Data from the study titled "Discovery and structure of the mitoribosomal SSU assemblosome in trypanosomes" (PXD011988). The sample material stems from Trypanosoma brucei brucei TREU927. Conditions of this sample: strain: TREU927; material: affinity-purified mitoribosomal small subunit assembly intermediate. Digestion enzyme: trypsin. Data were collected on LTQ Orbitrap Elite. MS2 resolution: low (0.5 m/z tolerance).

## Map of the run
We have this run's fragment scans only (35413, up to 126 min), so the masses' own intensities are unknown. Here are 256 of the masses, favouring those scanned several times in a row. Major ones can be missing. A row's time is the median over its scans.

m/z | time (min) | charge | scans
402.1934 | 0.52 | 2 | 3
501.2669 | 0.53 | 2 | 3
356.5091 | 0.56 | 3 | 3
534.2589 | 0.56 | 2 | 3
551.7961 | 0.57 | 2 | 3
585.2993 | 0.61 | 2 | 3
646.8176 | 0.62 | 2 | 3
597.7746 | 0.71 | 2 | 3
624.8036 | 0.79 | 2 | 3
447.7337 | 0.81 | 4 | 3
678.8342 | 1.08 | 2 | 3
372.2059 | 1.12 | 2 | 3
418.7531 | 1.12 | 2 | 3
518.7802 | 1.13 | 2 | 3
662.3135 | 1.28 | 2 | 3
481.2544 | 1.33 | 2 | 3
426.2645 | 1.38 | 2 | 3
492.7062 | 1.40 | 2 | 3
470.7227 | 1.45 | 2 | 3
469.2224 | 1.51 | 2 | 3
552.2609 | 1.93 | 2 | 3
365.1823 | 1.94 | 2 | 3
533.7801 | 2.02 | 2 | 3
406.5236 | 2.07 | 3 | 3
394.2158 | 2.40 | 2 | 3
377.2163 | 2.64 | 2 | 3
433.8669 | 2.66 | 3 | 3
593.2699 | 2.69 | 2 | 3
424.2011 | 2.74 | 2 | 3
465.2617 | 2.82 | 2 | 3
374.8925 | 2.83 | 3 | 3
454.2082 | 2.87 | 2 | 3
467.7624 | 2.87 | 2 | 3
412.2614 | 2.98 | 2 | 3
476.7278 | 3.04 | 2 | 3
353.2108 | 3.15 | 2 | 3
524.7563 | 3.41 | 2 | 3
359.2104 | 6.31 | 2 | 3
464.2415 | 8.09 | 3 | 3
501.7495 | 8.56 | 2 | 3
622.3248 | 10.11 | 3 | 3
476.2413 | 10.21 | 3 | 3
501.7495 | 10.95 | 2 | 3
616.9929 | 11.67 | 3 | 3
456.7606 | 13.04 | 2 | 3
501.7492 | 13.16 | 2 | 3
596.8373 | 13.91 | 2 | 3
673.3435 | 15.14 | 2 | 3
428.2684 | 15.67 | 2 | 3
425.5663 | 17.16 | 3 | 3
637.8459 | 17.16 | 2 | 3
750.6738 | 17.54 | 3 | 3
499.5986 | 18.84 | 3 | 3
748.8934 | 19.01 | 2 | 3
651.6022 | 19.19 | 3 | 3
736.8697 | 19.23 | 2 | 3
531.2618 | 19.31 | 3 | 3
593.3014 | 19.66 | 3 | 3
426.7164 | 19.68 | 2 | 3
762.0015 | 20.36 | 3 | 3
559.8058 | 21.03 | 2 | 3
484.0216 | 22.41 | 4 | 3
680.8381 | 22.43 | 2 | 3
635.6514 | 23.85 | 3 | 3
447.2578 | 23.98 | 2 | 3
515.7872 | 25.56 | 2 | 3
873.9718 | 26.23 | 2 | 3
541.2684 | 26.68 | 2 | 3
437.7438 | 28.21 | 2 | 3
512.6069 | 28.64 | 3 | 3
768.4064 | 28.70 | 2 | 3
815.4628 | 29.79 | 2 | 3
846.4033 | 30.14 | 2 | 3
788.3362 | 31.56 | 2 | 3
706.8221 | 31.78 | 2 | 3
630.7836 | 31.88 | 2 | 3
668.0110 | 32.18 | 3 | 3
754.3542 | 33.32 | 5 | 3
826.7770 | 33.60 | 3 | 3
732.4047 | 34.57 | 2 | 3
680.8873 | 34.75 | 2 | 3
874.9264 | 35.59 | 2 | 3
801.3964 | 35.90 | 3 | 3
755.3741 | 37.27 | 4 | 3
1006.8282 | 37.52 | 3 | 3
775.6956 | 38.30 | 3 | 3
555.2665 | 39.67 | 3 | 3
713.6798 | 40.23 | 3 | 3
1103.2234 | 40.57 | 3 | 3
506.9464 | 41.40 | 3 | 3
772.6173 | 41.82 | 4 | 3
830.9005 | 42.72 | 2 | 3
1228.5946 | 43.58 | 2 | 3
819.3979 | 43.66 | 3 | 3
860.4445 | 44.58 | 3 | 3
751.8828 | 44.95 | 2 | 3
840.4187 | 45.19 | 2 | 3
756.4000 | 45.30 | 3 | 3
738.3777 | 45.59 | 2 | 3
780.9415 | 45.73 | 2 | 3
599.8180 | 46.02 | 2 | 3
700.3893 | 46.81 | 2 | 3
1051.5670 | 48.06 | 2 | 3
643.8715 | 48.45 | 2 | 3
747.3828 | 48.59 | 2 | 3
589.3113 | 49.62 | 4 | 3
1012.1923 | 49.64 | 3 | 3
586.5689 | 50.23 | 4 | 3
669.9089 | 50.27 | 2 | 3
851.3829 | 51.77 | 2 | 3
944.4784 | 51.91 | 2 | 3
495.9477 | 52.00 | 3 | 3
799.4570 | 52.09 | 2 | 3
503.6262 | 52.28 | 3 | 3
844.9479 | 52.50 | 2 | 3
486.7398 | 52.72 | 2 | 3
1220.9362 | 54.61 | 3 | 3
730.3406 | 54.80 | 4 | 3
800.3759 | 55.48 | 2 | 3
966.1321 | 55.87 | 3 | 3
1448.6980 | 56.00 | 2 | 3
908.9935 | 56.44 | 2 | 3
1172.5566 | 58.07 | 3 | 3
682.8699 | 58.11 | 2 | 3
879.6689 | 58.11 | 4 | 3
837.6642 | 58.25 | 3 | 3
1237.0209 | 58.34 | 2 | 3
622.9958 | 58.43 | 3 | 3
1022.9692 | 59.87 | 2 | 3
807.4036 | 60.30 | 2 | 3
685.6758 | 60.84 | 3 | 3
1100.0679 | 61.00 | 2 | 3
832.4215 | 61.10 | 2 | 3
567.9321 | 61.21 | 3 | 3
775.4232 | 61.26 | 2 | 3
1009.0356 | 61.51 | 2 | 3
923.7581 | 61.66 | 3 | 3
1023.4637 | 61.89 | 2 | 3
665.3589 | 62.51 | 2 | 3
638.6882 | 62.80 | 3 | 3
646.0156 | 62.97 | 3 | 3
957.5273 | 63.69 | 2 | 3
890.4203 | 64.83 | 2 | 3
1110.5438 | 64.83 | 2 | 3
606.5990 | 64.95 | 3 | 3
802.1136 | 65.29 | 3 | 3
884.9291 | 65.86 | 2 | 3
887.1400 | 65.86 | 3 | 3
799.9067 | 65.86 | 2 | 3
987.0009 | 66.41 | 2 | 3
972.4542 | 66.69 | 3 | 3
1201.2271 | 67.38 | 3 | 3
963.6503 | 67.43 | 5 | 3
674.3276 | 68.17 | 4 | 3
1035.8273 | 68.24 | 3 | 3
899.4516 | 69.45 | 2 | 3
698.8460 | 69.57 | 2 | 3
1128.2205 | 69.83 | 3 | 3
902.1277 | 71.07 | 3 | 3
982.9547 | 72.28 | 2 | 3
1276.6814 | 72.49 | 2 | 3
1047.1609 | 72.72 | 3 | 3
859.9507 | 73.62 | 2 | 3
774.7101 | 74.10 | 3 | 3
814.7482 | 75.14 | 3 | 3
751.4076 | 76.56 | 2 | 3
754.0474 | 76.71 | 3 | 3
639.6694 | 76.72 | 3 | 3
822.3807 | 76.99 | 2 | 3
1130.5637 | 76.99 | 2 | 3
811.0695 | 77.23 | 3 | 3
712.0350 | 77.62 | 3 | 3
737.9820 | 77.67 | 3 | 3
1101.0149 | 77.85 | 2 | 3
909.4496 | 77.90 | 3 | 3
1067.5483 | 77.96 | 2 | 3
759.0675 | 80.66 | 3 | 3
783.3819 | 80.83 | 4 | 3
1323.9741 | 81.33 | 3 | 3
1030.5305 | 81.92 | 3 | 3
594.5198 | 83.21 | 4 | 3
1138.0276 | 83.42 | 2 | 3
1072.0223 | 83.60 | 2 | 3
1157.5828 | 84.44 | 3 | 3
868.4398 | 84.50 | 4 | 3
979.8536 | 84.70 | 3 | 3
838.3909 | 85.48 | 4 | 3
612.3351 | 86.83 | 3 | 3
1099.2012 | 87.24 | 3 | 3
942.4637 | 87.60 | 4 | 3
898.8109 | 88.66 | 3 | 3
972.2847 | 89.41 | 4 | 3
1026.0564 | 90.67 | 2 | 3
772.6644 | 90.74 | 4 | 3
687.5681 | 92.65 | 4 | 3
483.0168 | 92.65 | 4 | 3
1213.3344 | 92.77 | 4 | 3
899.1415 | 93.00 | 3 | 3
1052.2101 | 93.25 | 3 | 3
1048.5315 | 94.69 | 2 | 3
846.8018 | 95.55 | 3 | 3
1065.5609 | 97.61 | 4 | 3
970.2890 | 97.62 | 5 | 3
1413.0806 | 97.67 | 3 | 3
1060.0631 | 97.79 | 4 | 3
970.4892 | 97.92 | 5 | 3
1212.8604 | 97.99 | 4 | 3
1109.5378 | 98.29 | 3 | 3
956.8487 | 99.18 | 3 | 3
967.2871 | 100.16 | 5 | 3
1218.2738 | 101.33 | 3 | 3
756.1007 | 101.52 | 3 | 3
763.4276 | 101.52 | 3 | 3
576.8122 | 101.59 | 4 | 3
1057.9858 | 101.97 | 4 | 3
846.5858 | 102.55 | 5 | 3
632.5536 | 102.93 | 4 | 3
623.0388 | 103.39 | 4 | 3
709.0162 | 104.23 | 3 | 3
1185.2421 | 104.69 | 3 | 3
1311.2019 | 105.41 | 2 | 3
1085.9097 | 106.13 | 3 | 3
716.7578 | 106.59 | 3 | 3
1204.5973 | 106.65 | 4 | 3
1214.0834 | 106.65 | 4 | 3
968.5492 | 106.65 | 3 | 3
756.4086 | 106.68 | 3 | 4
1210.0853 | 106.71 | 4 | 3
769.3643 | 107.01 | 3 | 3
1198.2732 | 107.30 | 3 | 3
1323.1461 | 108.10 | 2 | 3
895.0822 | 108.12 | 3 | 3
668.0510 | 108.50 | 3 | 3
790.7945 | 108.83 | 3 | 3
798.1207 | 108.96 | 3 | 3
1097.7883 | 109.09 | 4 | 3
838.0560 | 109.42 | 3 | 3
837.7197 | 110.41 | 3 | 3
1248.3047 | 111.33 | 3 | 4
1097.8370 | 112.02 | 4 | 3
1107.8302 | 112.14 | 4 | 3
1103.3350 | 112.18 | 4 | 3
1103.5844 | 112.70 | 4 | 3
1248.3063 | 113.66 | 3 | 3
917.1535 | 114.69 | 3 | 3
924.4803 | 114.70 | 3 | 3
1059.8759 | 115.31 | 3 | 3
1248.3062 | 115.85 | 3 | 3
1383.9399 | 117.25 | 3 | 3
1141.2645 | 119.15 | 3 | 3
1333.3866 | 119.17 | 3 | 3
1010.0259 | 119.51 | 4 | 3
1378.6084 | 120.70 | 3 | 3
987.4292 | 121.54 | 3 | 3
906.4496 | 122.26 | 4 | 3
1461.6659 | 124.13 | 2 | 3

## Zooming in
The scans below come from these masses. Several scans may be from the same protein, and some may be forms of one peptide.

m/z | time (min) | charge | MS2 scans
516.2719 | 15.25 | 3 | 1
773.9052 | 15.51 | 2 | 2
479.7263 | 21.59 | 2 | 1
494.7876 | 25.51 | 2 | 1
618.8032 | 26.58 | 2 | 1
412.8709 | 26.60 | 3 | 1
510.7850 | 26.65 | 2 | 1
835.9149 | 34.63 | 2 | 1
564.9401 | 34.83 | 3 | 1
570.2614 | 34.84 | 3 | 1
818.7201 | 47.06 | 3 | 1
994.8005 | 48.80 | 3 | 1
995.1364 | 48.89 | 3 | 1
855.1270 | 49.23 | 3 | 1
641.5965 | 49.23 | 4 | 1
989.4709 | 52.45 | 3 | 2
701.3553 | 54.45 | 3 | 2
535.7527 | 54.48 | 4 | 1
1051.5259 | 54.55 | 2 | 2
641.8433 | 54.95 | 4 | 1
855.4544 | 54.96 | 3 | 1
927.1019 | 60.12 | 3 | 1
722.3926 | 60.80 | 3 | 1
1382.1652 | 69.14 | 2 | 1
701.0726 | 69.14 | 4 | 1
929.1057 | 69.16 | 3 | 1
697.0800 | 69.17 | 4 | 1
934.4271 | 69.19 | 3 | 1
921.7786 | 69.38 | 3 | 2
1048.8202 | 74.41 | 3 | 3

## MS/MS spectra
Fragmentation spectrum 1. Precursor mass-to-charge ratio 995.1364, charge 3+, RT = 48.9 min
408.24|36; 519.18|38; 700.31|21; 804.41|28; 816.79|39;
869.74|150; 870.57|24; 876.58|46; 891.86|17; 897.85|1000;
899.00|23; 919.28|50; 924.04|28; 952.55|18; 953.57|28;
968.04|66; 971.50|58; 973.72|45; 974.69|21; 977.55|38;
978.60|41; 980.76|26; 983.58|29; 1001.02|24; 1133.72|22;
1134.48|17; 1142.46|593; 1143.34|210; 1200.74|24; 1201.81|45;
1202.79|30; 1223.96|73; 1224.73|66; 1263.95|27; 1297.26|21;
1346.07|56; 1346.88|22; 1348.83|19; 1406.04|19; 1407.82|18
Peak assignments: 869.74 y15++ | 1001.02 y17++ | 1142.46 y20++ | 1223.96 y21++ | 1346.07 y23++ | 700.31 b5+ | 983.58 b8+ | 1133.72 y20-H2O++ | 519.18 b4-H2O+ | 897.85 b15++ or y23+++
Candidate: EYPM[+15.9949]YPGEYVPAEHN[+0.9840]TLSSLRDELR
P(correct): 0.65
Close rivals: EYPM[+15.9949]YPGEYVPAEHNTLSSLRDELR as its M+1 isotope - 0.10; something else - 0.25
The extra dalton could be deamidation or an isotope peak.
Source protein: Ribosomal protein S9 (Tb08.28F14.630, Q57W62), if the peptide is right

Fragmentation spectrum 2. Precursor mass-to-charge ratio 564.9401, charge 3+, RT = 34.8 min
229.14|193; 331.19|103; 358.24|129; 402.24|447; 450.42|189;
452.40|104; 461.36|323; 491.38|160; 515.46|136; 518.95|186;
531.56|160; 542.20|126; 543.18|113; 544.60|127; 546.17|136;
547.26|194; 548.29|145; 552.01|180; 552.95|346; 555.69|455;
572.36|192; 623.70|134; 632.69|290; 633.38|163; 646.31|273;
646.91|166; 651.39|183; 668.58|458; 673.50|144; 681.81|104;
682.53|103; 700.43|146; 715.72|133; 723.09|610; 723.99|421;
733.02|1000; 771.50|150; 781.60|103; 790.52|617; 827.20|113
Peak assignments: 331.19 y3+ | 402.24 y4+ | 515.46 y5+ | 572.36 y6+ | 673.50 y7+ | 461.36 y9++ | 518.95 y10++ | 632.69 y12++ | 668.58 y13++ | 733.02 y14++ | 790.52 y15++ | 229.14 b2+ | 358.24 b3+ | 646.31 b12++ | 681.81 b13++
Candidate: IDEAEVDPETGIAVGR and a sodium ion in place of a proton (+21.982 Da), position not fixed by the fragments
P(correct): 0.90
Close rivals: n/a
Source protein: Ribosomal protein S9 (Tb08.28F14.630, Q57W62)

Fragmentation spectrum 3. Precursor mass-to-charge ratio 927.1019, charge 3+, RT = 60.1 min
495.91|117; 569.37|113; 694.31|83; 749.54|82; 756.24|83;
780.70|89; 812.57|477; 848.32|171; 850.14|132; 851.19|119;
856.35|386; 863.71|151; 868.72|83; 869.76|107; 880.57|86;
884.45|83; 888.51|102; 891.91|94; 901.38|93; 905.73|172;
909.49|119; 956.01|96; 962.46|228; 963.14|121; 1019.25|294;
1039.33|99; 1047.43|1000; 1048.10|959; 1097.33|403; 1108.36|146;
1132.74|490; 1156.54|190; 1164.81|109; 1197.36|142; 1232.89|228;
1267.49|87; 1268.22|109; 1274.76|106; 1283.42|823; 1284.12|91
Peak assignments: 694.31 y5+ | 812.57 y13++ | 962.46 y16++ | 1019.25 y17++ | 1047.43 y18++ | 1097.33 y19++ | 1132.74 y20++ | 1197.36 y21++ | 1232.89 y22++ | 1283.42 y23++ | 1156.54 b12+ | 1108.36 b21++ | 1274.76 b23++ | 569.37 b6-H2O+ | 856.35 b17++ or b9+
Candidate: TITAEAVGLDNAPGHYTNFLEWM[+15.9949]GR
P(correct): 0.90
Close rivals: n/a
Source protein: Ribosomal protein S9 (Tb08.28F14.630, Q57W62)

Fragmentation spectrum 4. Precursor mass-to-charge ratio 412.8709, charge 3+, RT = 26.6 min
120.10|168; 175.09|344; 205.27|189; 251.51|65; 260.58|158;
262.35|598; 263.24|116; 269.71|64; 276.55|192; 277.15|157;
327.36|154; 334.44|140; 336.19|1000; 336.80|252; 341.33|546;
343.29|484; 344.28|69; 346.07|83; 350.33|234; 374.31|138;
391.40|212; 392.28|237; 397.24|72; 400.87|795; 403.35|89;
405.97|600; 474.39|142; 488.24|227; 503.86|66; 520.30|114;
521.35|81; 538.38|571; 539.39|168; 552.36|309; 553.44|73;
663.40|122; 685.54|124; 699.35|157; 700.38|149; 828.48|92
Peak assignments: 175.09 y1+ | 262.35 y2+ | 205.27 y3++ | 538.38 y4+ | 269.71 y4++ | 685.54 y5+ | 343.29 y5++ | 503.86 y8++ | 552.36 b5+ | 276.55 b5++ | 699.35 b6+ | 828.48 b7+ | 488.24 b8++ | 392.28 y3-NH3+ | 520.30 y4-H2O+ | 334.44 y5-H2O++ | 341.33 b6-H2O++ | 405.97 b7-H2O++ | 350.33 b6++ or b3-H2O+ | 120.10 Imm-F | 539.39 y4+ isotope | 553.44 b5+ isotope
Candidate: TEHALFEFSR
P(correct): 0.99
Close rivals: n/a
Source protein: Ribosomal protein S9 (Tb08.28F14.630, Q57W62)

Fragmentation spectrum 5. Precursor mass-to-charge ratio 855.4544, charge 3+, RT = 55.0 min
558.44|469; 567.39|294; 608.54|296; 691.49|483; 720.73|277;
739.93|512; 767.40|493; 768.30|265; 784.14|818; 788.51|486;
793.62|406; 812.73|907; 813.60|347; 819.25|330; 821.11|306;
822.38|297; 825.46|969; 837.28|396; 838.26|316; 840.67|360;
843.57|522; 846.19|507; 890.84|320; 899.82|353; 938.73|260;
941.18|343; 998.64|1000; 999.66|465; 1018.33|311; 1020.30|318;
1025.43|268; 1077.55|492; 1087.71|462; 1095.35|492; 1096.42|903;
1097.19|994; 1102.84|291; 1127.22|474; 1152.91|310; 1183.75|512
Peak assignments: 788.51 y7+ | 998.64 y9+ | 1183.75 y11+ | 899.82 y17++ | 1025.43 y19++ | 812.73 y22+++ | 767.40 b6+ | 691.49 b12++ | 784.14 b14++ | 1095.35 b20++ | 1152.91 b21++ | 567.39 b10-H2O++ | 768.30 b6+ isotope | 999.66 y9+ isotope
Candidate: ENRDHN[+0.9840]GIITVMGKPLSLVLDNK
P(correct): 0.50
Close rivals: something else - 0.50
Source protein: Ribosomal protein S9 (Tb08.28F14.630, Q57W62), if the peptide is right

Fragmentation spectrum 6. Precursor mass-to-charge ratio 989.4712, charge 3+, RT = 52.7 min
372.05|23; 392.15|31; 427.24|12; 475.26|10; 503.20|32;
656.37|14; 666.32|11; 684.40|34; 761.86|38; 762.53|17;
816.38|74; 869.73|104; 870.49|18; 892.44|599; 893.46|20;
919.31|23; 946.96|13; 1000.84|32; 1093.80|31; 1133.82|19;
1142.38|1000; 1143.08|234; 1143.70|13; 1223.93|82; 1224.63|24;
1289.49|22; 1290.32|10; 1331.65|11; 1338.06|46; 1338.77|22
Peak assignments: 869.73 y15++ | 919.31 y16++ | 1000.84 y17++ | 1093.80 y19++ | 1142.38 y20++ | 761.86 y20+++ | 1223.93 y21++ | 816.38 y21+++ | 1289.49 y22++ | 1338.06 y23++ | 892.44 y23+++ | 684.40 b5+ | 372.05 b3-H2O+ | 503.20 b4-H2O+
Candidate: EYPMYPGEYVPAEHNTLSSLRDELR
P(correct): 0.90
Close rivals: n/a
Source protein: Ribosomal protein S9 (Tb08.28F14.630, Q57W62)

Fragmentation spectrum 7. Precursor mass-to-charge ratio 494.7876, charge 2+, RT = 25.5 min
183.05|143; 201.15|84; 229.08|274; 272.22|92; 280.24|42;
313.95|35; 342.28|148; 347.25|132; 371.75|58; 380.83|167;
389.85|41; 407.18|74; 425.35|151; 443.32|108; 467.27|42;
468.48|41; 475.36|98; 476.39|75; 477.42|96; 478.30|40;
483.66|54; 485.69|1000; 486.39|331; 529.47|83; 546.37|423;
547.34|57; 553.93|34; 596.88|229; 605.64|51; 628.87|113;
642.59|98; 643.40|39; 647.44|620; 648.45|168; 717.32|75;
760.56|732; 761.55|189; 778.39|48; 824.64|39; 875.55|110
Peak assignments: 347.25 y3+ | 475.36 y4+ | 546.37 y5+ | 647.44 y6+ | 760.56 y7+ | 380.83 y7++ | 875.55 y8+ | 229.08 b2+ | 342.28 b3+ | 443.32 b4+ | 371.75 y7-H2O++ | 425.35 b4-H2O+ | 824.64 b8-H2O+ | 201.15 a2+ | 485.69 precursor-H2O++ | 547.34 y5+ isotope | 648.45 y6+ isotope | 761.55 y7+ isotope
Candidate: LDLTAQSLK
P(correct): 0.99
Close rivals: n/a
Source protein: Ribosomal protein S9 (Tb08.28F14.630, Q57W62)

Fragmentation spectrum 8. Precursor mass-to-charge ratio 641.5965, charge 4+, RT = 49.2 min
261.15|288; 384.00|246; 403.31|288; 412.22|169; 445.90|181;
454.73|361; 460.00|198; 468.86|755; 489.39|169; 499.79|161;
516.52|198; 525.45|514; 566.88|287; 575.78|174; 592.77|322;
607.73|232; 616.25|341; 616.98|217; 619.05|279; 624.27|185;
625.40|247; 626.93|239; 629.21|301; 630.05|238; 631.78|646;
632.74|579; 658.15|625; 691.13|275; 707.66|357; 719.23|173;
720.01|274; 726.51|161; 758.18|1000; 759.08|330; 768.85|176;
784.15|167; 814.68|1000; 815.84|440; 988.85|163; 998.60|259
Peak assignments: 261.15 y2+ | 489.39 y4+ | 998.60 y9+ | 658.15 y12++ | 707.66 y13++ | 758.18 y14++ | 814.68 y15++ | 384.00 b6++ | 412.22 b7++ | 468.86 b8++ | 525.45 b9++ | 575.78 b10++ | 625.40 b11++ | 691.13 b12++ | 719.23 b13++ | 988.85 b18++ | 624.27 a5+ | 499.79 y9++ or y14-H2O+++ | 592.77 y11++ or b16+++
Candidate: ENRDHNGIITVMGKPLSLVLDNK
P(correct): 0.99
Close rivals: n/a
Source protein: Ribosomal protein S9 (Tb08.28F14.630, Q57W62)

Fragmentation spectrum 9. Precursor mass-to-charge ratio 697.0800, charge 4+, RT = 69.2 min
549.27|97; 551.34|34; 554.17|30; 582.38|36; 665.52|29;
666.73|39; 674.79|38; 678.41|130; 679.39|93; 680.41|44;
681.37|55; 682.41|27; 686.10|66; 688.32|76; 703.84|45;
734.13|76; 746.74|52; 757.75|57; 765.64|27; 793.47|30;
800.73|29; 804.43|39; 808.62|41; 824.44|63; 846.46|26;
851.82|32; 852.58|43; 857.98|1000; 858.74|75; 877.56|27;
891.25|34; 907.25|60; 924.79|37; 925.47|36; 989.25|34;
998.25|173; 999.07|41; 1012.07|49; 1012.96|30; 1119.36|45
Peak assignments: 549.27 y4+ | 678.41 y5+ | 804.43 y13++ | 857.98 y23+++ | 998.25 b19++
Candidate: TITAEAVGLDNAPGHYTNFLEWMGR with a sodium ion in place of a proton (+21.982 Da) (unlocalised)
P(correct): 0.90
Close rivals: n/a
Source protein: Ribosomal protein S9 (Tb08.28F14.630, Q57W62)

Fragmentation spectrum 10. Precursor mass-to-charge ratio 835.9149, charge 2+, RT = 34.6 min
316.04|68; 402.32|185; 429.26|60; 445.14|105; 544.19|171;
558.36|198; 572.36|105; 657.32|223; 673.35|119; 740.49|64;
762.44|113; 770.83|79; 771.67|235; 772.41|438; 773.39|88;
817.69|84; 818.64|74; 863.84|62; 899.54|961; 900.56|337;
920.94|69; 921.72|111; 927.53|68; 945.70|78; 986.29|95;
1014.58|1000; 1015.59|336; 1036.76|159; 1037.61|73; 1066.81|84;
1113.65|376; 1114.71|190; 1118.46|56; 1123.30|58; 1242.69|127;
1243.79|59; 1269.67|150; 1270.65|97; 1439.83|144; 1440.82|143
Compared with scan 2, this peptide measures about 21.98 Da lighter. Shared peaks include that scan's y4+, y6+ and y7+.
Peak assignments: 402.32 y4+ | 572.36 y6+ | 673.35 y7+ | 899.54 y9+ | 1014.58 y10+ | 1113.65 y11+ | 1242.69 y12+ | 429.26 b4+ | 558.36 b5+ | 657.32 b6+ | 772.41 b7+ | 1269.67 b12+ | 1439.83 b14+ | 773.39 b7+ isotope | 900.56 y9+ isotope | 1015.59 y10+ isotope | 1114.71 y11+ isotope | 1243.79 y12+ isotope | 1270.65 b12+ isotope | 1440.82 b14+ isotope
Candidate: IDEAEVDPETGIAVGR
P(correct): 0.99
Close rivals: n/a
Source protein: Ribosomal protein S9 (Tb08.28F14.630, Q57W62)

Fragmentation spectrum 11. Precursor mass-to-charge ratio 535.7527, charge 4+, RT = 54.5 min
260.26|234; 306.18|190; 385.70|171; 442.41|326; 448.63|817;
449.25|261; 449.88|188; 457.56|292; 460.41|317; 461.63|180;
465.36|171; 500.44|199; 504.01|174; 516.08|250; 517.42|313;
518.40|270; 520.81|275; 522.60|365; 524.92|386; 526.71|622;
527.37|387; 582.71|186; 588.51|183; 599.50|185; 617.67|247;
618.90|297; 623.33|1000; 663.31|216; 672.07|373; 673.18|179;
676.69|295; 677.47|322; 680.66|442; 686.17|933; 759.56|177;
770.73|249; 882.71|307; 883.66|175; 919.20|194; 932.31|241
Peak assignments: 260.26 y2+ | 460.41 y4+ | 680.66 y11++ | 448.63 b9++ | 686.17 b13++ | 623.33 b6+ or y5+ | 759.56 y13++ or b14++
Candidate: ATLLADSADSYSHFYTVLK with a calcium ion in place of two protons (+37.947 Da); the site is not settled
P(correct): 0.40
Close rivals: something else - 0.60
Source protein: Ribosomal protein S9 (Tb08.28F14.630, Q57W62), if the peptide is right

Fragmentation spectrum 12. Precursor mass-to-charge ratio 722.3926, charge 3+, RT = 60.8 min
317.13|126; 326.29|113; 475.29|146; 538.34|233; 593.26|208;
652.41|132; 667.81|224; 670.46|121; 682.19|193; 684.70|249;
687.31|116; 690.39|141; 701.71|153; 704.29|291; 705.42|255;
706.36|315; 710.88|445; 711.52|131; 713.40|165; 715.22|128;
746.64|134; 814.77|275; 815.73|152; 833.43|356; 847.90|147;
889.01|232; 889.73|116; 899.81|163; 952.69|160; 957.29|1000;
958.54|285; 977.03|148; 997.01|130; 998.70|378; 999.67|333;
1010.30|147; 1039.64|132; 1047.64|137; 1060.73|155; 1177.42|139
Compared with scan 8, the neutral mass is about 398.20 Da lighter. Recurring here: scan 8's y9+ and y15++. Shifted by that mass, divided by the ion's charge: scan 8's b9++ to 326.29 (b6++ here).
Peak assignments: 701.71 y6+ | 998.70 y9+ | 814.77 y15++ | 899.81 y17++ | 957.29 y18++ | 538.34 b5+ | 326.29 b6++ | 1039.64 b10+ | 1010.30 b19++ | 833.43 b8-H2O+
Candidate: DHN[+0.9840]GIITVMGKPLSLVLDNK
P(correct): 0.85
Close rivals: something else - 0.15
Source protein: Ribosomal protein S9 (Tb08.28F14.630, Q57W62)

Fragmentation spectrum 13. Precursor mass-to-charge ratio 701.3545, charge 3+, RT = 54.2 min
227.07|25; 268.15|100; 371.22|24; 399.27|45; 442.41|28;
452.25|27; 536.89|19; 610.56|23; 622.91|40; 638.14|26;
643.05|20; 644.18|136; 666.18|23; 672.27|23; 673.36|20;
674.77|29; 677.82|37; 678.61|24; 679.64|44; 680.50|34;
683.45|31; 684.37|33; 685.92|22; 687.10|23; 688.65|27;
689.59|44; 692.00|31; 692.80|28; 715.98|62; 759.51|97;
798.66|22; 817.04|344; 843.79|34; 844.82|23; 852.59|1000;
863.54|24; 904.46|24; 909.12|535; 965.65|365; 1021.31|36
Peak assignments: 622.91 y10++ | 715.98 y12++ | 759.51 y13++ | 817.04 y14++ | 852.59 y15++ | 909.12 y16++ | 965.65 y17++ | 644.18 y17+++ | 399.27 b4+ | 672.27 b7+ | 268.15 b3-H2O+ | 452.25 b5-H2O+
Candidate: ATLLADSADSYSHFYTVLK
P(correct): 0.90
Close rivals: n/a
Source protein: Ribosomal protein S9 (Tb08.28F14.630, Q57W62)

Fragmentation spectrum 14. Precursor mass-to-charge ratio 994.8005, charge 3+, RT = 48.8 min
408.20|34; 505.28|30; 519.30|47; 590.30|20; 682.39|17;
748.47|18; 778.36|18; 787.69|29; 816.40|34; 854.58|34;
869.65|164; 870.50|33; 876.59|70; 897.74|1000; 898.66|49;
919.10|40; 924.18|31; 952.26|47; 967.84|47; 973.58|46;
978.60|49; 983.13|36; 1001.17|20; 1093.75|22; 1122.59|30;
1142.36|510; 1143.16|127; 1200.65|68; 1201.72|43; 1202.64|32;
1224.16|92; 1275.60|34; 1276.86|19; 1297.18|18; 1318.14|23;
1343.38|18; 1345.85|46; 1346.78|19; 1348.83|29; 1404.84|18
Compared with scan 6, the neutral mass is about 15.99 Da heavier. The peaks in common include scan 6's y15++, y16++, y19++ and y20++. Shifted by that mass, divided by the ion's charge: that scan's y23++ to 1345.85.
Peak assignments: 869.65 y15++ | 919.10 y16++ | 1093.75 y19++ | 1142.36 y20++ | 1345.85 y23++ | 519.30 b4-H2O+ | 897.74 b15++ or y23+++
Candidate: EYPM[+15.9949]YPGEYVPAEHNTLSSLRDELR
P(correct): 0.90
Close rivals: n/a
Source protein: Ribosomal protein S9 (Tb08.28F14.630, Q57W62)

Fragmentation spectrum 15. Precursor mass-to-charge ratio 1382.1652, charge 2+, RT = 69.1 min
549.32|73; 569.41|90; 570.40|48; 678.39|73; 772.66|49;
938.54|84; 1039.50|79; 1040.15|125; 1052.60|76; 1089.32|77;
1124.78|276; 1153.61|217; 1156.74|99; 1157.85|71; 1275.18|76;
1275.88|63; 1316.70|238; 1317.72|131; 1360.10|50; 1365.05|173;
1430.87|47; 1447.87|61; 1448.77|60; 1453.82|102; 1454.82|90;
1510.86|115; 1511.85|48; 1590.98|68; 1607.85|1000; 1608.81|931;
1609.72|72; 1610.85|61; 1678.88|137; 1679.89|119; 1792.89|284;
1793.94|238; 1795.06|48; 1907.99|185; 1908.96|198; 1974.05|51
Relative to scan 3, this peptide measures about 15.97 Da lighter. Recurring here: scan 3's b12+. Moved by the same mass, divided by the ion's charge: scan 3's y5+ to 678.39, y18++ to 1039.50, y19++ to 1089.32, y20++ to 1124.78, y23++ to 1275.18.
Peak assignments: 549.32 y4+ | 678.39 y5+ | 938.54 y7+ | 1052.60 y8+ | 1153.61 y9+ | 1316.70 y10+ | 1453.82 y11+ | 1510.86 y12+ | 1607.85 y13+ | 1678.88 y14+ | 1792.89 y15+ | 1907.99 y16+ | 1039.50 y18++ | 1089.32 y19++ | 1124.78 y20++ | 1275.18 y23++ | 1156.74 b12+ | 1447.87 b15+ | 1610.85 b16+ | 569.41 b6-H2O+ | 1430.87 b15-NH3+ | 1157.85 b12+ isotope | 1317.72 y10+ isotope | 1448.77 b15+ isotope | 1454.82 y11+ isotope | 1511.85 y12+ isotope | 1608.81 y13+ isotope | 1679.89 y14+ isotope | 1793.94 y15+ isotope | 1908.96 y16+ isotope
Candidate: TITAEAVGLDNAPGHYTNFLEWMGR
P(correct): 0.99
Close rivals: n/a
Source protein: Ribosomal protein S9 (Tb08.28F14.630, Q57W62)

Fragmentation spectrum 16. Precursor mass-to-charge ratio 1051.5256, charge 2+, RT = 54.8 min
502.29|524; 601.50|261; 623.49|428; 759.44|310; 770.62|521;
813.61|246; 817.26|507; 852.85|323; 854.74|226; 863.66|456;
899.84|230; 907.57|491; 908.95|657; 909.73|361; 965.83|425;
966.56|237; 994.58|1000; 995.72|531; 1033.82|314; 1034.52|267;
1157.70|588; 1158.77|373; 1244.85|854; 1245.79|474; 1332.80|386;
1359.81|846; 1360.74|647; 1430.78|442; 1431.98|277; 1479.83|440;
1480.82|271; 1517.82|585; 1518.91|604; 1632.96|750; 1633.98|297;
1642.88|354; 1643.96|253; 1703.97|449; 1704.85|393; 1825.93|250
Same neutral mass as scan 13, in a different charge state. Shared peaks include scan 13's y13++, y14++, y15++, y16++ and y17++.
Peak assignments: 623.49 y5+ | 770.62 y6+ | 907.57 y7+ | 994.58 y8+ | 1157.70 y9+ | 1244.85 y10+ | 1359.81 y11+ | 1430.78 y12+ | 1517.82 y13+ | 759.44 y13++ | 1632.96 y14+ | 817.26 y14++ | 1703.97 y15+ | 852.85 y15++ | 908.95 y16++ | 965.83 y17++ | 1332.80 b13+ | 1479.83 b14+ | 1642.88 b15+ | 1825.93 b17-NH3+ | 995.72 y8+ isotope | 1158.77 y9+ isotope | 1245.79 y10+ isotope | 1360.74 y11+ isotope | 1431.98 y12+ isotope | 1480.82 b14+ isotope | 1518.91 y13+ isotope | 1633.98 y14+ isotope | 1643.96 b15+ isotope | 1704.85 y15+ isotope
Candidate: ATLLADSADSYSHFYTVLK
P(correct): 0.99
Close rivals: n/a
Source protein: Ribosomal protein S9 (Tb08.28F14.630, Q57W62)

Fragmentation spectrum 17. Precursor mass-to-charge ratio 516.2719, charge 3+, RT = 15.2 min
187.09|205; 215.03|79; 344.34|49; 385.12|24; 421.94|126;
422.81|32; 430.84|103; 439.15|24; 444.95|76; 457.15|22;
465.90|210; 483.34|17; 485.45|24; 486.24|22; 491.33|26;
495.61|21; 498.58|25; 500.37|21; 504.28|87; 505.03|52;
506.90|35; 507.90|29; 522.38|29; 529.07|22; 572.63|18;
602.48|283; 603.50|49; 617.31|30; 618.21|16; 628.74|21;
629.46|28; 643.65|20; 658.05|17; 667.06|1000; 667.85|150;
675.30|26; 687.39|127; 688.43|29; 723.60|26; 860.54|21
Peak assignments: 491.33 y5+ | 687.39 y7+ | 465.90 y9++ | 522.38 y10++ | 602.48 y11++ | 667.06 y12++ | 723.60 y13++ | 215.03 b2+ | 504.28 b4+ | 617.31 b5+ | 860.54 b7+ | 430.84 b7++ | 421.94 b7-H2O++ | 187.09 a2+ | 688.43 y7+ isotope
Candidate: TLEC[+57.0215]ISRPVSAASR
P(correct): 0.99
Close rivals: n/a
Source protein: Ribosomal protein S9 (Tb08.28F14.630, Q57W62)

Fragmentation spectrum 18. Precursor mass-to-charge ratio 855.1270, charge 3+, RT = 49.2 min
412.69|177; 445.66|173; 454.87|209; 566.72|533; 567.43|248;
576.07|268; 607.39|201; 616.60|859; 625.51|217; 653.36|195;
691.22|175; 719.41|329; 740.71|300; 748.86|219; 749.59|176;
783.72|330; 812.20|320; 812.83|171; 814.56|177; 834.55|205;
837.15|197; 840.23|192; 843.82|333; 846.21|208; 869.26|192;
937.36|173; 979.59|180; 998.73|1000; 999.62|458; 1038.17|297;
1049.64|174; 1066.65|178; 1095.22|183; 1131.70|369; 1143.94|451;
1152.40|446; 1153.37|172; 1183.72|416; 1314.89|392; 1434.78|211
Same neutral mass as scan 8, at another charge and at about the same time. The peaks in common include scan 8's b10++, b11++, b12++, b13++, y9+ and y15++.
Peak assignments: 998.73 y9+ | 1183.72 y11+ | 1314.89 y12+ | 814.56 y15++ | 812.20 y22+++ | 1049.64 b9+ | 576.07 b10++ | 625.51 b11++ | 691.22 b12++ | 719.41 b13++ | 783.72 b14++ | 1038.17 b19++ | 1152.40 b21++ | 616.60 b11-H2O++ | 979.59 b18-H2O++ | 999.62 y9+ isotope
Candidate: ENRDHNGIITVMGKPLSLVLDNK
P(correct): 0.90
Close rivals: n/a
Source protein: Ribosomal protein S9 (Tb08.28F14.630, Q57W62)

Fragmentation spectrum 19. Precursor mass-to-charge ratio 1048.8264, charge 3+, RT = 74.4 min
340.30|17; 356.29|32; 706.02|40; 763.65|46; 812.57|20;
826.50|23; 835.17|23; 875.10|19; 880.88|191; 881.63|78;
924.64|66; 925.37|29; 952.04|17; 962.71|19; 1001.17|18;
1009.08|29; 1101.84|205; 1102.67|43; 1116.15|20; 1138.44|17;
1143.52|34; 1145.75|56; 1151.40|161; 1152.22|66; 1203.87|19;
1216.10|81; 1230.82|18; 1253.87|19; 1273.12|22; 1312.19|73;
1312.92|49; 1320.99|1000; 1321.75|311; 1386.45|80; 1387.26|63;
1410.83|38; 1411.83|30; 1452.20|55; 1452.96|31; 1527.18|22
Peak assignments: 1410.83 y12+ | 706.02 y12++ | 763.65 y13++ | 1101.84 y20++ | 1151.40 y21++ | 1320.99 y24++ | 880.88 y24+++ | 1386.45 y25++ | 924.64 y25+++ | 1143.52 b22++ | 356.29 b3-H2O+ | 925.37 b8-H2O+ | 1411.83 y12+ isotope
Candidate: ELMMPLEVGENSFAAN[+0.9840]GQATHGNLFYFR
P(correct): 0.75
Close rivals: something else - 0.25
Source protein: Ribosomal protein S9 (Tb08.28F14.630, Q57W62), if the peptide is right

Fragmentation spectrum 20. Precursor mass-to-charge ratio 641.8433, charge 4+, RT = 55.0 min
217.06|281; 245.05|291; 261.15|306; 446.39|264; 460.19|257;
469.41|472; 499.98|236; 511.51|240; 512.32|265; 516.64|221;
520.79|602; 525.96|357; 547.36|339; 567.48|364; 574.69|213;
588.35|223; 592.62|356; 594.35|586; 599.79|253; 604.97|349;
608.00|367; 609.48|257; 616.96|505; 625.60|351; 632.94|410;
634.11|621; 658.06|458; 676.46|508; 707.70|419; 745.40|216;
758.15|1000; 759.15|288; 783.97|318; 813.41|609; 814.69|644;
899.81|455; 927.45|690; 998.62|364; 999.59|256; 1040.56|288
Relative to scan 18, this peptide measures about 0.98 Da heavier. Recurring here: scan 18's b14++, y9+ and y15++.
Peak assignments: 261.15 y2+ | 245.05 y4++ | 588.35 y5+ | 998.62 y9+ | 592.62 y11++ | 658.06 y12++ | 707.70 y13++ | 758.15 y14++ | 814.69 y15++ | 899.81 y17++ | 469.41 b8++ | 525.96 b9++ | 783.97 b14++ | 499.98 y9++ or y14-H2O+++ | 999.59 y9+ isotope
Candidate: ENRDHN[+0.9840]GIITVMGKPLSLVLDNK
P(correct): 0.75
Close rivals: EN[+0.9840]RDHNGIITVMGKPLSLVLDNK - 0.05; something else - 0.20
The fragments leave the site open.
Source protein: Ribosomal protein S9 (Tb08.28F14.630, Q57W62), if the peptide is right

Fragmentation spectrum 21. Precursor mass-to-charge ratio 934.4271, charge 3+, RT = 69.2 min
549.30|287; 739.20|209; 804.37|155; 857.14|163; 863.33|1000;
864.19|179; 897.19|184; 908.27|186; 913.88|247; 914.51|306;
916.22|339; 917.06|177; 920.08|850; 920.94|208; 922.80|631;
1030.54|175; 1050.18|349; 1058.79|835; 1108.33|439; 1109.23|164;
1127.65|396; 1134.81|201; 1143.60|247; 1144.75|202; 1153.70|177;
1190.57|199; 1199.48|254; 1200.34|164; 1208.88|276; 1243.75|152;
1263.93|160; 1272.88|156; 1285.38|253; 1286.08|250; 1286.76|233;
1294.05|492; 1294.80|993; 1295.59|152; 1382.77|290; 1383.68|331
Peak assignments: 549.30 y4+ | 1153.70 y9+ | 804.37 y13++ | 897.19 y15++ | 1058.79 y18++ | 1108.33 y19++ | 739.20 y19+++ | 1143.60 y20++ | 1243.75 y22++ | 1294.05 y23++ | 863.33 y23+++
Candidate: TITAEAVGLDNAPGHYTNFLEWMGR with a calcium ion in place of two protons (+37.947 Da); the site is not settled
P(correct): 0.40
Close rivals: something else - 0.60
Source protein: Ribosomal protein S9 (Tb08.28F14.630, Q57W62), if the peptide is right

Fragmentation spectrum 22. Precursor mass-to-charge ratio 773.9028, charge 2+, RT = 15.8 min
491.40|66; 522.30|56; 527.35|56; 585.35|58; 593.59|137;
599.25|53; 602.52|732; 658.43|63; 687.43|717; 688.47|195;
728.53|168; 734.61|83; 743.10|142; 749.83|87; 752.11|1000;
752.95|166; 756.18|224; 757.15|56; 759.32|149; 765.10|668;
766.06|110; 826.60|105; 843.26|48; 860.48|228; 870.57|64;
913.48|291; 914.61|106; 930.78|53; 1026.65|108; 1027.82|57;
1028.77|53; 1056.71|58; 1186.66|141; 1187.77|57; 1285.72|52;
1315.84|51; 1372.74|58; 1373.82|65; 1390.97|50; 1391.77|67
The same neutral mass as scan 17, in a different charge state. The peaks in common include scan 17's b7+, y5+, y7+, y10++ and y11++.
Peak assignments: 491.40 y5+ | 687.43 y7+ | 522.30 y10++ | 602.52 y11++ | 860.48 b7+ | 1056.71 b9+ | 1285.72 b12+ | 1372.74 b13+ | 826.60 y8-NH3+ | 913.48 y9-NH3+ | 1026.65 y10-NH3+ | 593.59 y11-H2O++ | 1315.84 y12-NH3+ | 599.25 b5-H2O+ | 1186.66 y11-NH3+ or a11+ | 765.10 precursor-H2O++ | 688.47 y7+ isotope | 914.61 y9-NH3+ isotope | 1027.82 y10-NH3+ isotope
Candidate: TLEC[+57.0215]ISRPVSAASR
P(correct): 0.99
Close rivals: n/a
Source protein: Ribosomal protein S9 (Tb08.28F14.630, Q57W62)

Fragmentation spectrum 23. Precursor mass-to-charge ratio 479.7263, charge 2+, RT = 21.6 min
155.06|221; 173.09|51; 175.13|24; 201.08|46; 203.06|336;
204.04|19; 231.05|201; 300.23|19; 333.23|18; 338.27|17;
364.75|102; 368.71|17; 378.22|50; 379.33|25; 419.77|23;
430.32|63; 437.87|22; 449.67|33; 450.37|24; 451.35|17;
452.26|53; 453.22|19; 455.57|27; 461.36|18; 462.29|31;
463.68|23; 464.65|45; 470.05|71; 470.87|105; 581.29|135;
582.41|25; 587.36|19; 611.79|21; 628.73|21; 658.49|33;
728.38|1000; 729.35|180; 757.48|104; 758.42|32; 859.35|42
Peak assignments: 175.13 y1+ | 338.27 y2+ | 452.26 y3+ | 581.29 y4+ | 728.38 y5+ | 364.75 y5++ | 859.35 y6+ | 430.32 y6++ | 231.05 b2+ | 378.22 b3+ | 203.06 a2+ | 470.87 precursor-H2O++ | 453.22 y3+ isotope | 582.41 y4+ isotope | 729.35 y5+ isotope
Candidate: VMFENYR
P(correct): 0.99
Close rivals: n/a
Source protein: Ribosomal protein S9 (Tb08.28F14.630, Q57W62)

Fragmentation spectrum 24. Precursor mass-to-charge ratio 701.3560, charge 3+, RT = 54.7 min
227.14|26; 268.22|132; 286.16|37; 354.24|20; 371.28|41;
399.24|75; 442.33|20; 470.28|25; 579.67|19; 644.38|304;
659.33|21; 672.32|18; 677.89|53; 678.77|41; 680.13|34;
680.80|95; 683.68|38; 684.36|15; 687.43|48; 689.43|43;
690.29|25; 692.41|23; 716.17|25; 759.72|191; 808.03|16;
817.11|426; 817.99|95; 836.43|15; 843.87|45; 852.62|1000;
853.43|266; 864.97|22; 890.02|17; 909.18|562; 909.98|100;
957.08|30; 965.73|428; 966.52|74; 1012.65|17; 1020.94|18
Same precursor as scan 13 and at about the same time. Recurring here: scan 13's b4+, b7+, y12++, y13++, y14++, y15++, y16++ and y17++.
Peak assignments: 680.80 y11++ | 716.17 y12++ | 759.72 y13++ | 817.11 y14++ | 852.62 y15++ | 909.18 y16++ | 965.73 y17++ | 677.89 y18+++ | 286.16 b3+ | 399.24 b4+ | 470.28 b5+ | 672.32 b7+ | 268.22 b3-H2O+ | 371.28 a4+ | 644.38 y17+++ or a7+
Candidate: ATLLADSADSYSHFYTVLK
P(correct): 0.90
Close rivals: n/a
Source protein: Ribosomal protein S9 (Tb08.28F14.630, Q57W62)

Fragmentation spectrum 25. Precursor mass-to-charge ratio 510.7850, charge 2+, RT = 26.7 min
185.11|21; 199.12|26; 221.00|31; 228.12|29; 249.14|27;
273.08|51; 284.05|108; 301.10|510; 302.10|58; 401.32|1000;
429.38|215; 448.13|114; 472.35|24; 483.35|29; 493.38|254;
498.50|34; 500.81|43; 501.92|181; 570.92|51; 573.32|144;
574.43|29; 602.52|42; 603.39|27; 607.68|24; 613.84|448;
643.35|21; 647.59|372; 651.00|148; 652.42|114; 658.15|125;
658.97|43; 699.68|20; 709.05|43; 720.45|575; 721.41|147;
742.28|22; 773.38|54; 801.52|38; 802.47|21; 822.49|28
Peak assignments: 401.32 y3+ | 472.35 y4+ | 573.32 y5+ | 720.45 y6+ | 429.38 y7++ | 301.10 b2+ | 448.13 b3+ | 284.05 b2-NH3+ | 273.08 a2+ | 501.92 precursor-H2O++ | 574.43 y5+ isotope | 721.41 y6+ isotope
Candidate: YHFTALLR
P(correct): 0.99
Close rivals: n/a
Source protein: Ribosomal protein S9 (Tb08.28F14.630, Q57W62)

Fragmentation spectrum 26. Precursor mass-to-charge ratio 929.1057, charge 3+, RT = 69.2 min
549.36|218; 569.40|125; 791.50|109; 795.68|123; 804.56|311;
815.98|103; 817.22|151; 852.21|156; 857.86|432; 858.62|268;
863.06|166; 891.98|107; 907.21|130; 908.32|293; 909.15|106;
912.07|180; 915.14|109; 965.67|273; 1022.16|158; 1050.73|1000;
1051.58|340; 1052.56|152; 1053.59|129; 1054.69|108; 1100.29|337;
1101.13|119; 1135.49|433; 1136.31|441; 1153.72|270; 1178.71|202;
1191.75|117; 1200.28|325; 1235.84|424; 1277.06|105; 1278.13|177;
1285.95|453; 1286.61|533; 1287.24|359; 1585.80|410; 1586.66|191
The same neutral mass as scan 9, in a different charge state and at about the same time. Shared peaks include scan 9's y4+, y13++ and y23+++.
Peak assignments: 549.36 y4+ | 791.50 y6+ | 1153.72 y9+ | 804.56 y13++ | 965.67 y16++ | 1022.16 y17++ | 1050.73 y18++ | 1100.29 y19++ | 1135.49 y20++ | 1200.28 y21++ | 1235.84 y22++ | 1285.95 y23++ | 857.86 y23+++ | 1178.71 b12+ | 817.22 b16++ | 795.68 y13-H2O++ | 569.40 b6-H2O+
Candidate: TITAEAVGLDNAPGHYTNFLEWMGR and a sodium ion in place of a proton (+21.982 Da), position not fixed by the fragments
P(correct): 0.90
Close rivals: n/a
Source protein: Ribosomal protein S9 (Tb08.28F14.630, Q57W62)

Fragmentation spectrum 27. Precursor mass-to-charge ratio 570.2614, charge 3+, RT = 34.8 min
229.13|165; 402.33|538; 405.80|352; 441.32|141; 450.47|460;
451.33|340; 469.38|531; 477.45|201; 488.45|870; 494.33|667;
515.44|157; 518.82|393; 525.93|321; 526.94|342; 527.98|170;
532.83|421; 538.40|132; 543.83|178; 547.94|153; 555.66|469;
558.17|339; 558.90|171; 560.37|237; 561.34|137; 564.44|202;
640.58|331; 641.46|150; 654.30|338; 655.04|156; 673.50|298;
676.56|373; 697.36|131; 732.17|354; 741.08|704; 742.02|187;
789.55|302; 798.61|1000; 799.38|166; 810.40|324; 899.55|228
Relative to scan 10, this peptide measures about 37.95 Da heavier. The peaks in common include scan 10's b5+, y4+, y7+ and y9+. Moved by the same mass: that scan's b7+ to 810.40.
Peak assignments: 402.33 y4+ | 515.44 y5+ | 673.50 y7+ | 899.55 y9+ | 450.47 y9++ | 526.94 y10++ | 676.56 y13++ | 741.08 y14++ | 798.61 y15++ | 229.13 b2+ | 558.17 b5+ | 810.40 b7+ | 518.82 b9++ | 654.30 b12++ | 441.32 y9-H2O++ | 560.37 b10-H2O++ | 564.44 precursor-H2O+++
Candidate: IDEAEVDPETGIAVGR with a calcium ion in place of two protons (+37.947 Da) (unlocalised)
P(correct): 0.90
Close rivals: n/a
Source protein: Ribosomal protein S9 (Tb08.28F14.630, Q57W62)

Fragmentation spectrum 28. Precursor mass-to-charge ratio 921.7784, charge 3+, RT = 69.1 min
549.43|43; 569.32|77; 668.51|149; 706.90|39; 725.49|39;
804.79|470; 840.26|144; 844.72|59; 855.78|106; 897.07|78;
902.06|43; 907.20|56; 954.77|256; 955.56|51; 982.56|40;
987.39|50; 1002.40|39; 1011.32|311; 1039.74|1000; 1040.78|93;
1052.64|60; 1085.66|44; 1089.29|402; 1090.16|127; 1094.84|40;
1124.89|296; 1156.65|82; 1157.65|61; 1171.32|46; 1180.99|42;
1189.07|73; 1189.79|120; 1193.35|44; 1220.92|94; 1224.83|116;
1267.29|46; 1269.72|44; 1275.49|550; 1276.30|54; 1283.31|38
Same neutral mass as scan 15, at another charge and at about the same time. Recurring here: that scan's b12+, y4+, y8+, y18++, y19++, y20++ and y23++.
Peak assignments: 549.43 y4+ | 1052.64 y8+ | 804.79 y13++ | 840.26 y14++ | 897.07 y15++ | 954.77 y16++ | 1011.32 y17++ | 1039.74 y18++ | 1089.29 y19++ | 1124.89 y20++ | 1189.07 y21++ | 1224.83 y22++ | 1275.49 y23++ | 1085.66 b11+ | 1156.65 b12+ | 569.32 b6-H2O+ | 725.49 b8-H2O+ | 668.51 b7-H2O+ or y17-H2O+++ | 1157.65 b12+ isotope
Candidate: TITAEAVGLDNAPGHYTNFLEWMGR
P(correct): 0.99
Close rivals: n/a
Source protein: Ribosomal protein S9 (Tb08.28F14.630, Q57W62)

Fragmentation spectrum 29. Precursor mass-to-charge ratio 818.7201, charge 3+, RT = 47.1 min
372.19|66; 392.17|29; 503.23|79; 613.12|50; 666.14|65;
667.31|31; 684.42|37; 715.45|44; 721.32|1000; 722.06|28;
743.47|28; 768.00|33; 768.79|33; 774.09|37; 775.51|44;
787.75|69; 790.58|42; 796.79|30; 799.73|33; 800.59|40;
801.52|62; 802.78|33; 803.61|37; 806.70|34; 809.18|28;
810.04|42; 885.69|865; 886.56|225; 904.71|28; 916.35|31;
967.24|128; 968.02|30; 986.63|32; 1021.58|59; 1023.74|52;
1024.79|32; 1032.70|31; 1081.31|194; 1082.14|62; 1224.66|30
Peak assignments: 790.58 y7+ | 1224.66 y11+ | 613.12 y11++ | 885.69 y16++ | 967.24 y17++ | 1032.70 y18++ | 1081.31 y19++ | 721.32 y19+++ | 684.42 b5+ | 372.19 b3-H2O+ | 503.23 b4-H2O+
Candidate: EYPMYPGEYVPAEHNTLSSLR as its M+1 isotope
P(correct): 0.90
Close rivals: n/a
Source protein: Ribosomal protein S9 (Tb08.28F14.630, Q57W62)

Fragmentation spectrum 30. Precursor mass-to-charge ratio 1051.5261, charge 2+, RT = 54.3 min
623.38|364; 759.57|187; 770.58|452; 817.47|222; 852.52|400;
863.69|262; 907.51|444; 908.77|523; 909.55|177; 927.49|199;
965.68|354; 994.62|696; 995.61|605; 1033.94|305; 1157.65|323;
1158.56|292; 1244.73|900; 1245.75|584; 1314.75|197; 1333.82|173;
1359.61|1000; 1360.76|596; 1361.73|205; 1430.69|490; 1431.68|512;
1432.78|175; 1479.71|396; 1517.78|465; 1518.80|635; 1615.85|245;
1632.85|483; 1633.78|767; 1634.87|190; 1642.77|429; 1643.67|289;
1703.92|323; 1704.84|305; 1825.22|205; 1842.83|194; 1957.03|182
The same precursor as scan 16. The peaks in common include that scan's y11+, y12+, y13+, y13++, y14+, y15+, y15++ and y17++.
Peak assignments: 623.38 y5+ | 770.58 y6+ | 907.51 y7+ | 994.62 y8+ | 1157.65 y9+ | 1244.73 y10+ | 1359.61 y11+ | 1430.69 y12+ | 1517.78 y13+ | 759.57 y13++ | 1632.85 y14+ | 1703.92 y15+ | 852.52 y15++ | 965.68 y17++ | 1479.71 b14+ | 1642.77 b15+ | 1842.83 b17+ | 1615.85 y14-NH3+ | 927.49 b10-H2O+ | 1314.75 b13-H2O+ | 863.69 b16-H2O++ | 1158.56 y9+ isotope | 1245.75 y10+ isotope | 1360.76 y11+ isotope | 1431.68 y12+ isotope | 1643.67 b15+ isotope | 1704.84 y15+ isotope
Candidate: ATLLADSADSYSHFYTVLK
P(correct): 0.99
Close rivals: n/a
Source protein: Ribosomal protein S9 (Tb08.28F14.630, Q57W62)

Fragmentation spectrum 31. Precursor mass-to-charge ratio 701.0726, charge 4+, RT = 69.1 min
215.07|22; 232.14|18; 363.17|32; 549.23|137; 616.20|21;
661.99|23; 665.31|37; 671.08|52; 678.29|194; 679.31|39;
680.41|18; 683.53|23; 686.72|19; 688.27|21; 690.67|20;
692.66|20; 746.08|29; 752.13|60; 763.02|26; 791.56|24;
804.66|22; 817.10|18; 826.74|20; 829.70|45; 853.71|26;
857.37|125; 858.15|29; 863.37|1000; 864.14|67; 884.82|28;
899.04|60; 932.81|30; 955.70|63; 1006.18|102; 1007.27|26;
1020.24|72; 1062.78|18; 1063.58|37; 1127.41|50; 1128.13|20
Peak assignments: 232.14 y2+ | 363.17 y3+ | 549.23 y4+ | 678.29 y5+ | 791.56 y6+ | 804.66 y13++ | 863.37 y23+++ | 1006.18 b19++ | 857.37 y23-H2O+++ or y23-NH3+++ | 679.31 y5+ isotope
Candidate: TITAEAVGLDNAPGHYTNFLEWMGR with a calcium ion in place of two protons (+37.947 Da) (unlocalised)
P(correct): 0.40
Close rivals: something else - 0.60
Source protein: Ribosomal protein S9 (Tb08.28F14.630, Q57W62), if the peptide is right

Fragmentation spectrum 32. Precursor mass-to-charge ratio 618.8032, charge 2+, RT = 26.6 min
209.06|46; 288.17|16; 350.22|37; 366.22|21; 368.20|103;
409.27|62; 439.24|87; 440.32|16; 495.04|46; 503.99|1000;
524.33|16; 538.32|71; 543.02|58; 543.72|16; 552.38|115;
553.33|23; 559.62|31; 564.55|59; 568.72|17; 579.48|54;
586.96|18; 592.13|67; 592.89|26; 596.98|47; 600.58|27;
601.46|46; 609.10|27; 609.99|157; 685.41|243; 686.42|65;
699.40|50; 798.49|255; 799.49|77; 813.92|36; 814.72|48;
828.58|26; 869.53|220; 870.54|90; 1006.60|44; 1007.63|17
Same neutral mass as scan 4, in a different charge state and at about the same time. Recurring here: that scan's b5+, b6+, b7+, y4+, y5+ and y8++.
Peak assignments: 409.27 y3+ | 538.32 y4+ | 685.41 y5+ | 798.49 y6+ | 869.53 y7+ | 1006.60 y8+ | 503.99 y8++ | 368.20 b3+ | 439.24 b4+ | 552.38 b5+ | 699.40 b6+ | 828.58 b7+ | 350.22 b3-H2O+ | 609.99 precursor-H2O++ | 440.32 b4+ isotope | 553.33 b5+ isotope | 686.42 y5+ isotope | 799.49 y6+ isotope | 870.54 y7+ isotope | 1007.63 y8+ isotope
Candidate: TEHALFEFSR
P(correct): 0.99
Close rivals: n/a
Source protein: Ribosomal protein S9 (Tb08.28F14.630, Q57W62)

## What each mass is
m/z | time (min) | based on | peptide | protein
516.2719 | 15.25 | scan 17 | TLEC[+57.0215]ISRPVSAASR | Tb08.28F14.630
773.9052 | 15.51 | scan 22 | TLEC[+57.0215]ISRPVSAASR | Tb08.28F14.630
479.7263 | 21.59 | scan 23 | VMFENYR | Tb08.28F14.630
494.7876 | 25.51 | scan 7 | LDLTAQSLK | Tb08.28F14.630
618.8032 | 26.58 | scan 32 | TEHALFEFSR | Tb08.28F14.630
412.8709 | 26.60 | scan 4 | TEHALFEFSR | Tb08.28F14.630
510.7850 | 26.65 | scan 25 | YHFTALLR | Tb08.28F14.630
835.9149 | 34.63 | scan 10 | IDEAEVDPETGIAVGR | Tb08.28F14.630
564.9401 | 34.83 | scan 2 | IDEAEVDPETGIAVGR and a sodium ion in place of a proton (+21.982 Da), position not fixed by the fragments | Tb08.28F14.630
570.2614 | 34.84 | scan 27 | IDEAEVDPETGIAVGR, carrying a calcium ion in place of two protons (+37.947 Da) at an undetermined site | Tb08.28F14.630
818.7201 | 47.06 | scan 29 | EYPMYPGEYVPAEHNTLSSLR as its M+1 isotope | Tb08.28F14.630
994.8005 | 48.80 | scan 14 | EYPM[+15.9949]YPGEYVPAEHNTLSSLRDELR | Tb08.28F14.630
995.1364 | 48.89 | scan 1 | EYPM[+15.9949]YPGEYVPAEHN[+0.9840]TLSSLRDELR (uncertain) | Tb08.28F14.630, if the peptide is right
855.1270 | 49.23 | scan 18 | ENRDHNGIITVMGKPLSLVLDNK | Tb08.28F14.630
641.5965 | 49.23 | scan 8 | ENRDHNGIITVMGKPLSLVLDNK | Tb08.28F14.630
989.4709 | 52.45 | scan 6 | EYPMYPGEYVPAEHNTLSSLRDELR | Tb08.28F14.630
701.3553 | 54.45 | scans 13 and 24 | ATLLADSADSYSHFYTVLK | Tb08.28F14.630
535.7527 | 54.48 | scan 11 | ATLLADSADSYSHFYTVLK with a calcium ion in place of two protons (+37.947 Da) (unlocalised) (only a guess) | Tb08.28F14.630, if the peptide is right
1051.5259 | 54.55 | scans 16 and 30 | ATLLADSADSYSHFYTVLK | Tb08.28F14.630
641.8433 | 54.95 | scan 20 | ENRDHN[+0.9840]GIITVMGKPLSLVLDNK (uncertain) | Tb08.28F14.630, if the peptide is right
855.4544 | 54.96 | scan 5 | ENRDHN[+0.9840]GIITVMGKPLSLVLDNK (only a guess) | Tb08.28F14.630, if the peptide is right
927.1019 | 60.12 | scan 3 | TITAEAVGLDNAPGHYTNFLEWM[+15.9949]GR | Tb08.28F14.630
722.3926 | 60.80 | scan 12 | DHN[+0.9840]GIITVMGKPLSLVLDNK | Tb08.28F14.630
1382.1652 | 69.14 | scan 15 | TITAEAVGLDNAPGHYTNFLEWMGR | Tb08.28F14.630
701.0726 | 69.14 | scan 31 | TITAEAVGLDNAPGHYTNFLEWMGR + a calcium ion in place of two protons (+37.947 Da) (site open) (only a guess) | Tb08.28F14.630, if the peptide is right
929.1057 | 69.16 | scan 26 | TITAEAVGLDNAPGHYTNFLEWMGR and a sodium ion in place of a proton (+21.982 Da), position not fixed by the fragments | Tb08.28F14.630
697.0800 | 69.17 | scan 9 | TITAEAVGLDNAPGHYTNFLEWMGR and a sodium ion in place of a proton (+21.982 Da), position not fixed by the fragments | Tb08.28F14.630
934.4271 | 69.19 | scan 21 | TITAEAVGLDNAPGHYTNFLEWMGR plus a calcium ion in place of two protons (+37.947 Da), site not determined (only a guess) | Tb08.28F14.630, if the peptide is right
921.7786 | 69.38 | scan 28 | TITAEAVGLDNAPGHYTNFLEWMGR | Tb08.28F14.630
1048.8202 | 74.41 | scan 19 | ELMMPLEVGENSFAAN[+0.9840]GQATHGNLFYFR (uncertain) | Tb08.28F14.630, if the peptide is right

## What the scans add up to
- Scans 2, 3, 4, 6, 7, 8, 9, 10, 12, 13, 14, 15, 16, 17, 18, 22, 23, 24, 25, 26, 27, 28, 29, 30 and 32: 12 peptides of Ribosomal protein S9 (Tb08.28F14.630, Q57W62). These scans cover residues 90-123, 176-189, 194-218, 227-236, 246-252, 257-275, 294-309 and 317-347 of its 443 residues. Scans 1, 5, 11, 19, 20, 21 and 31 may belong here too.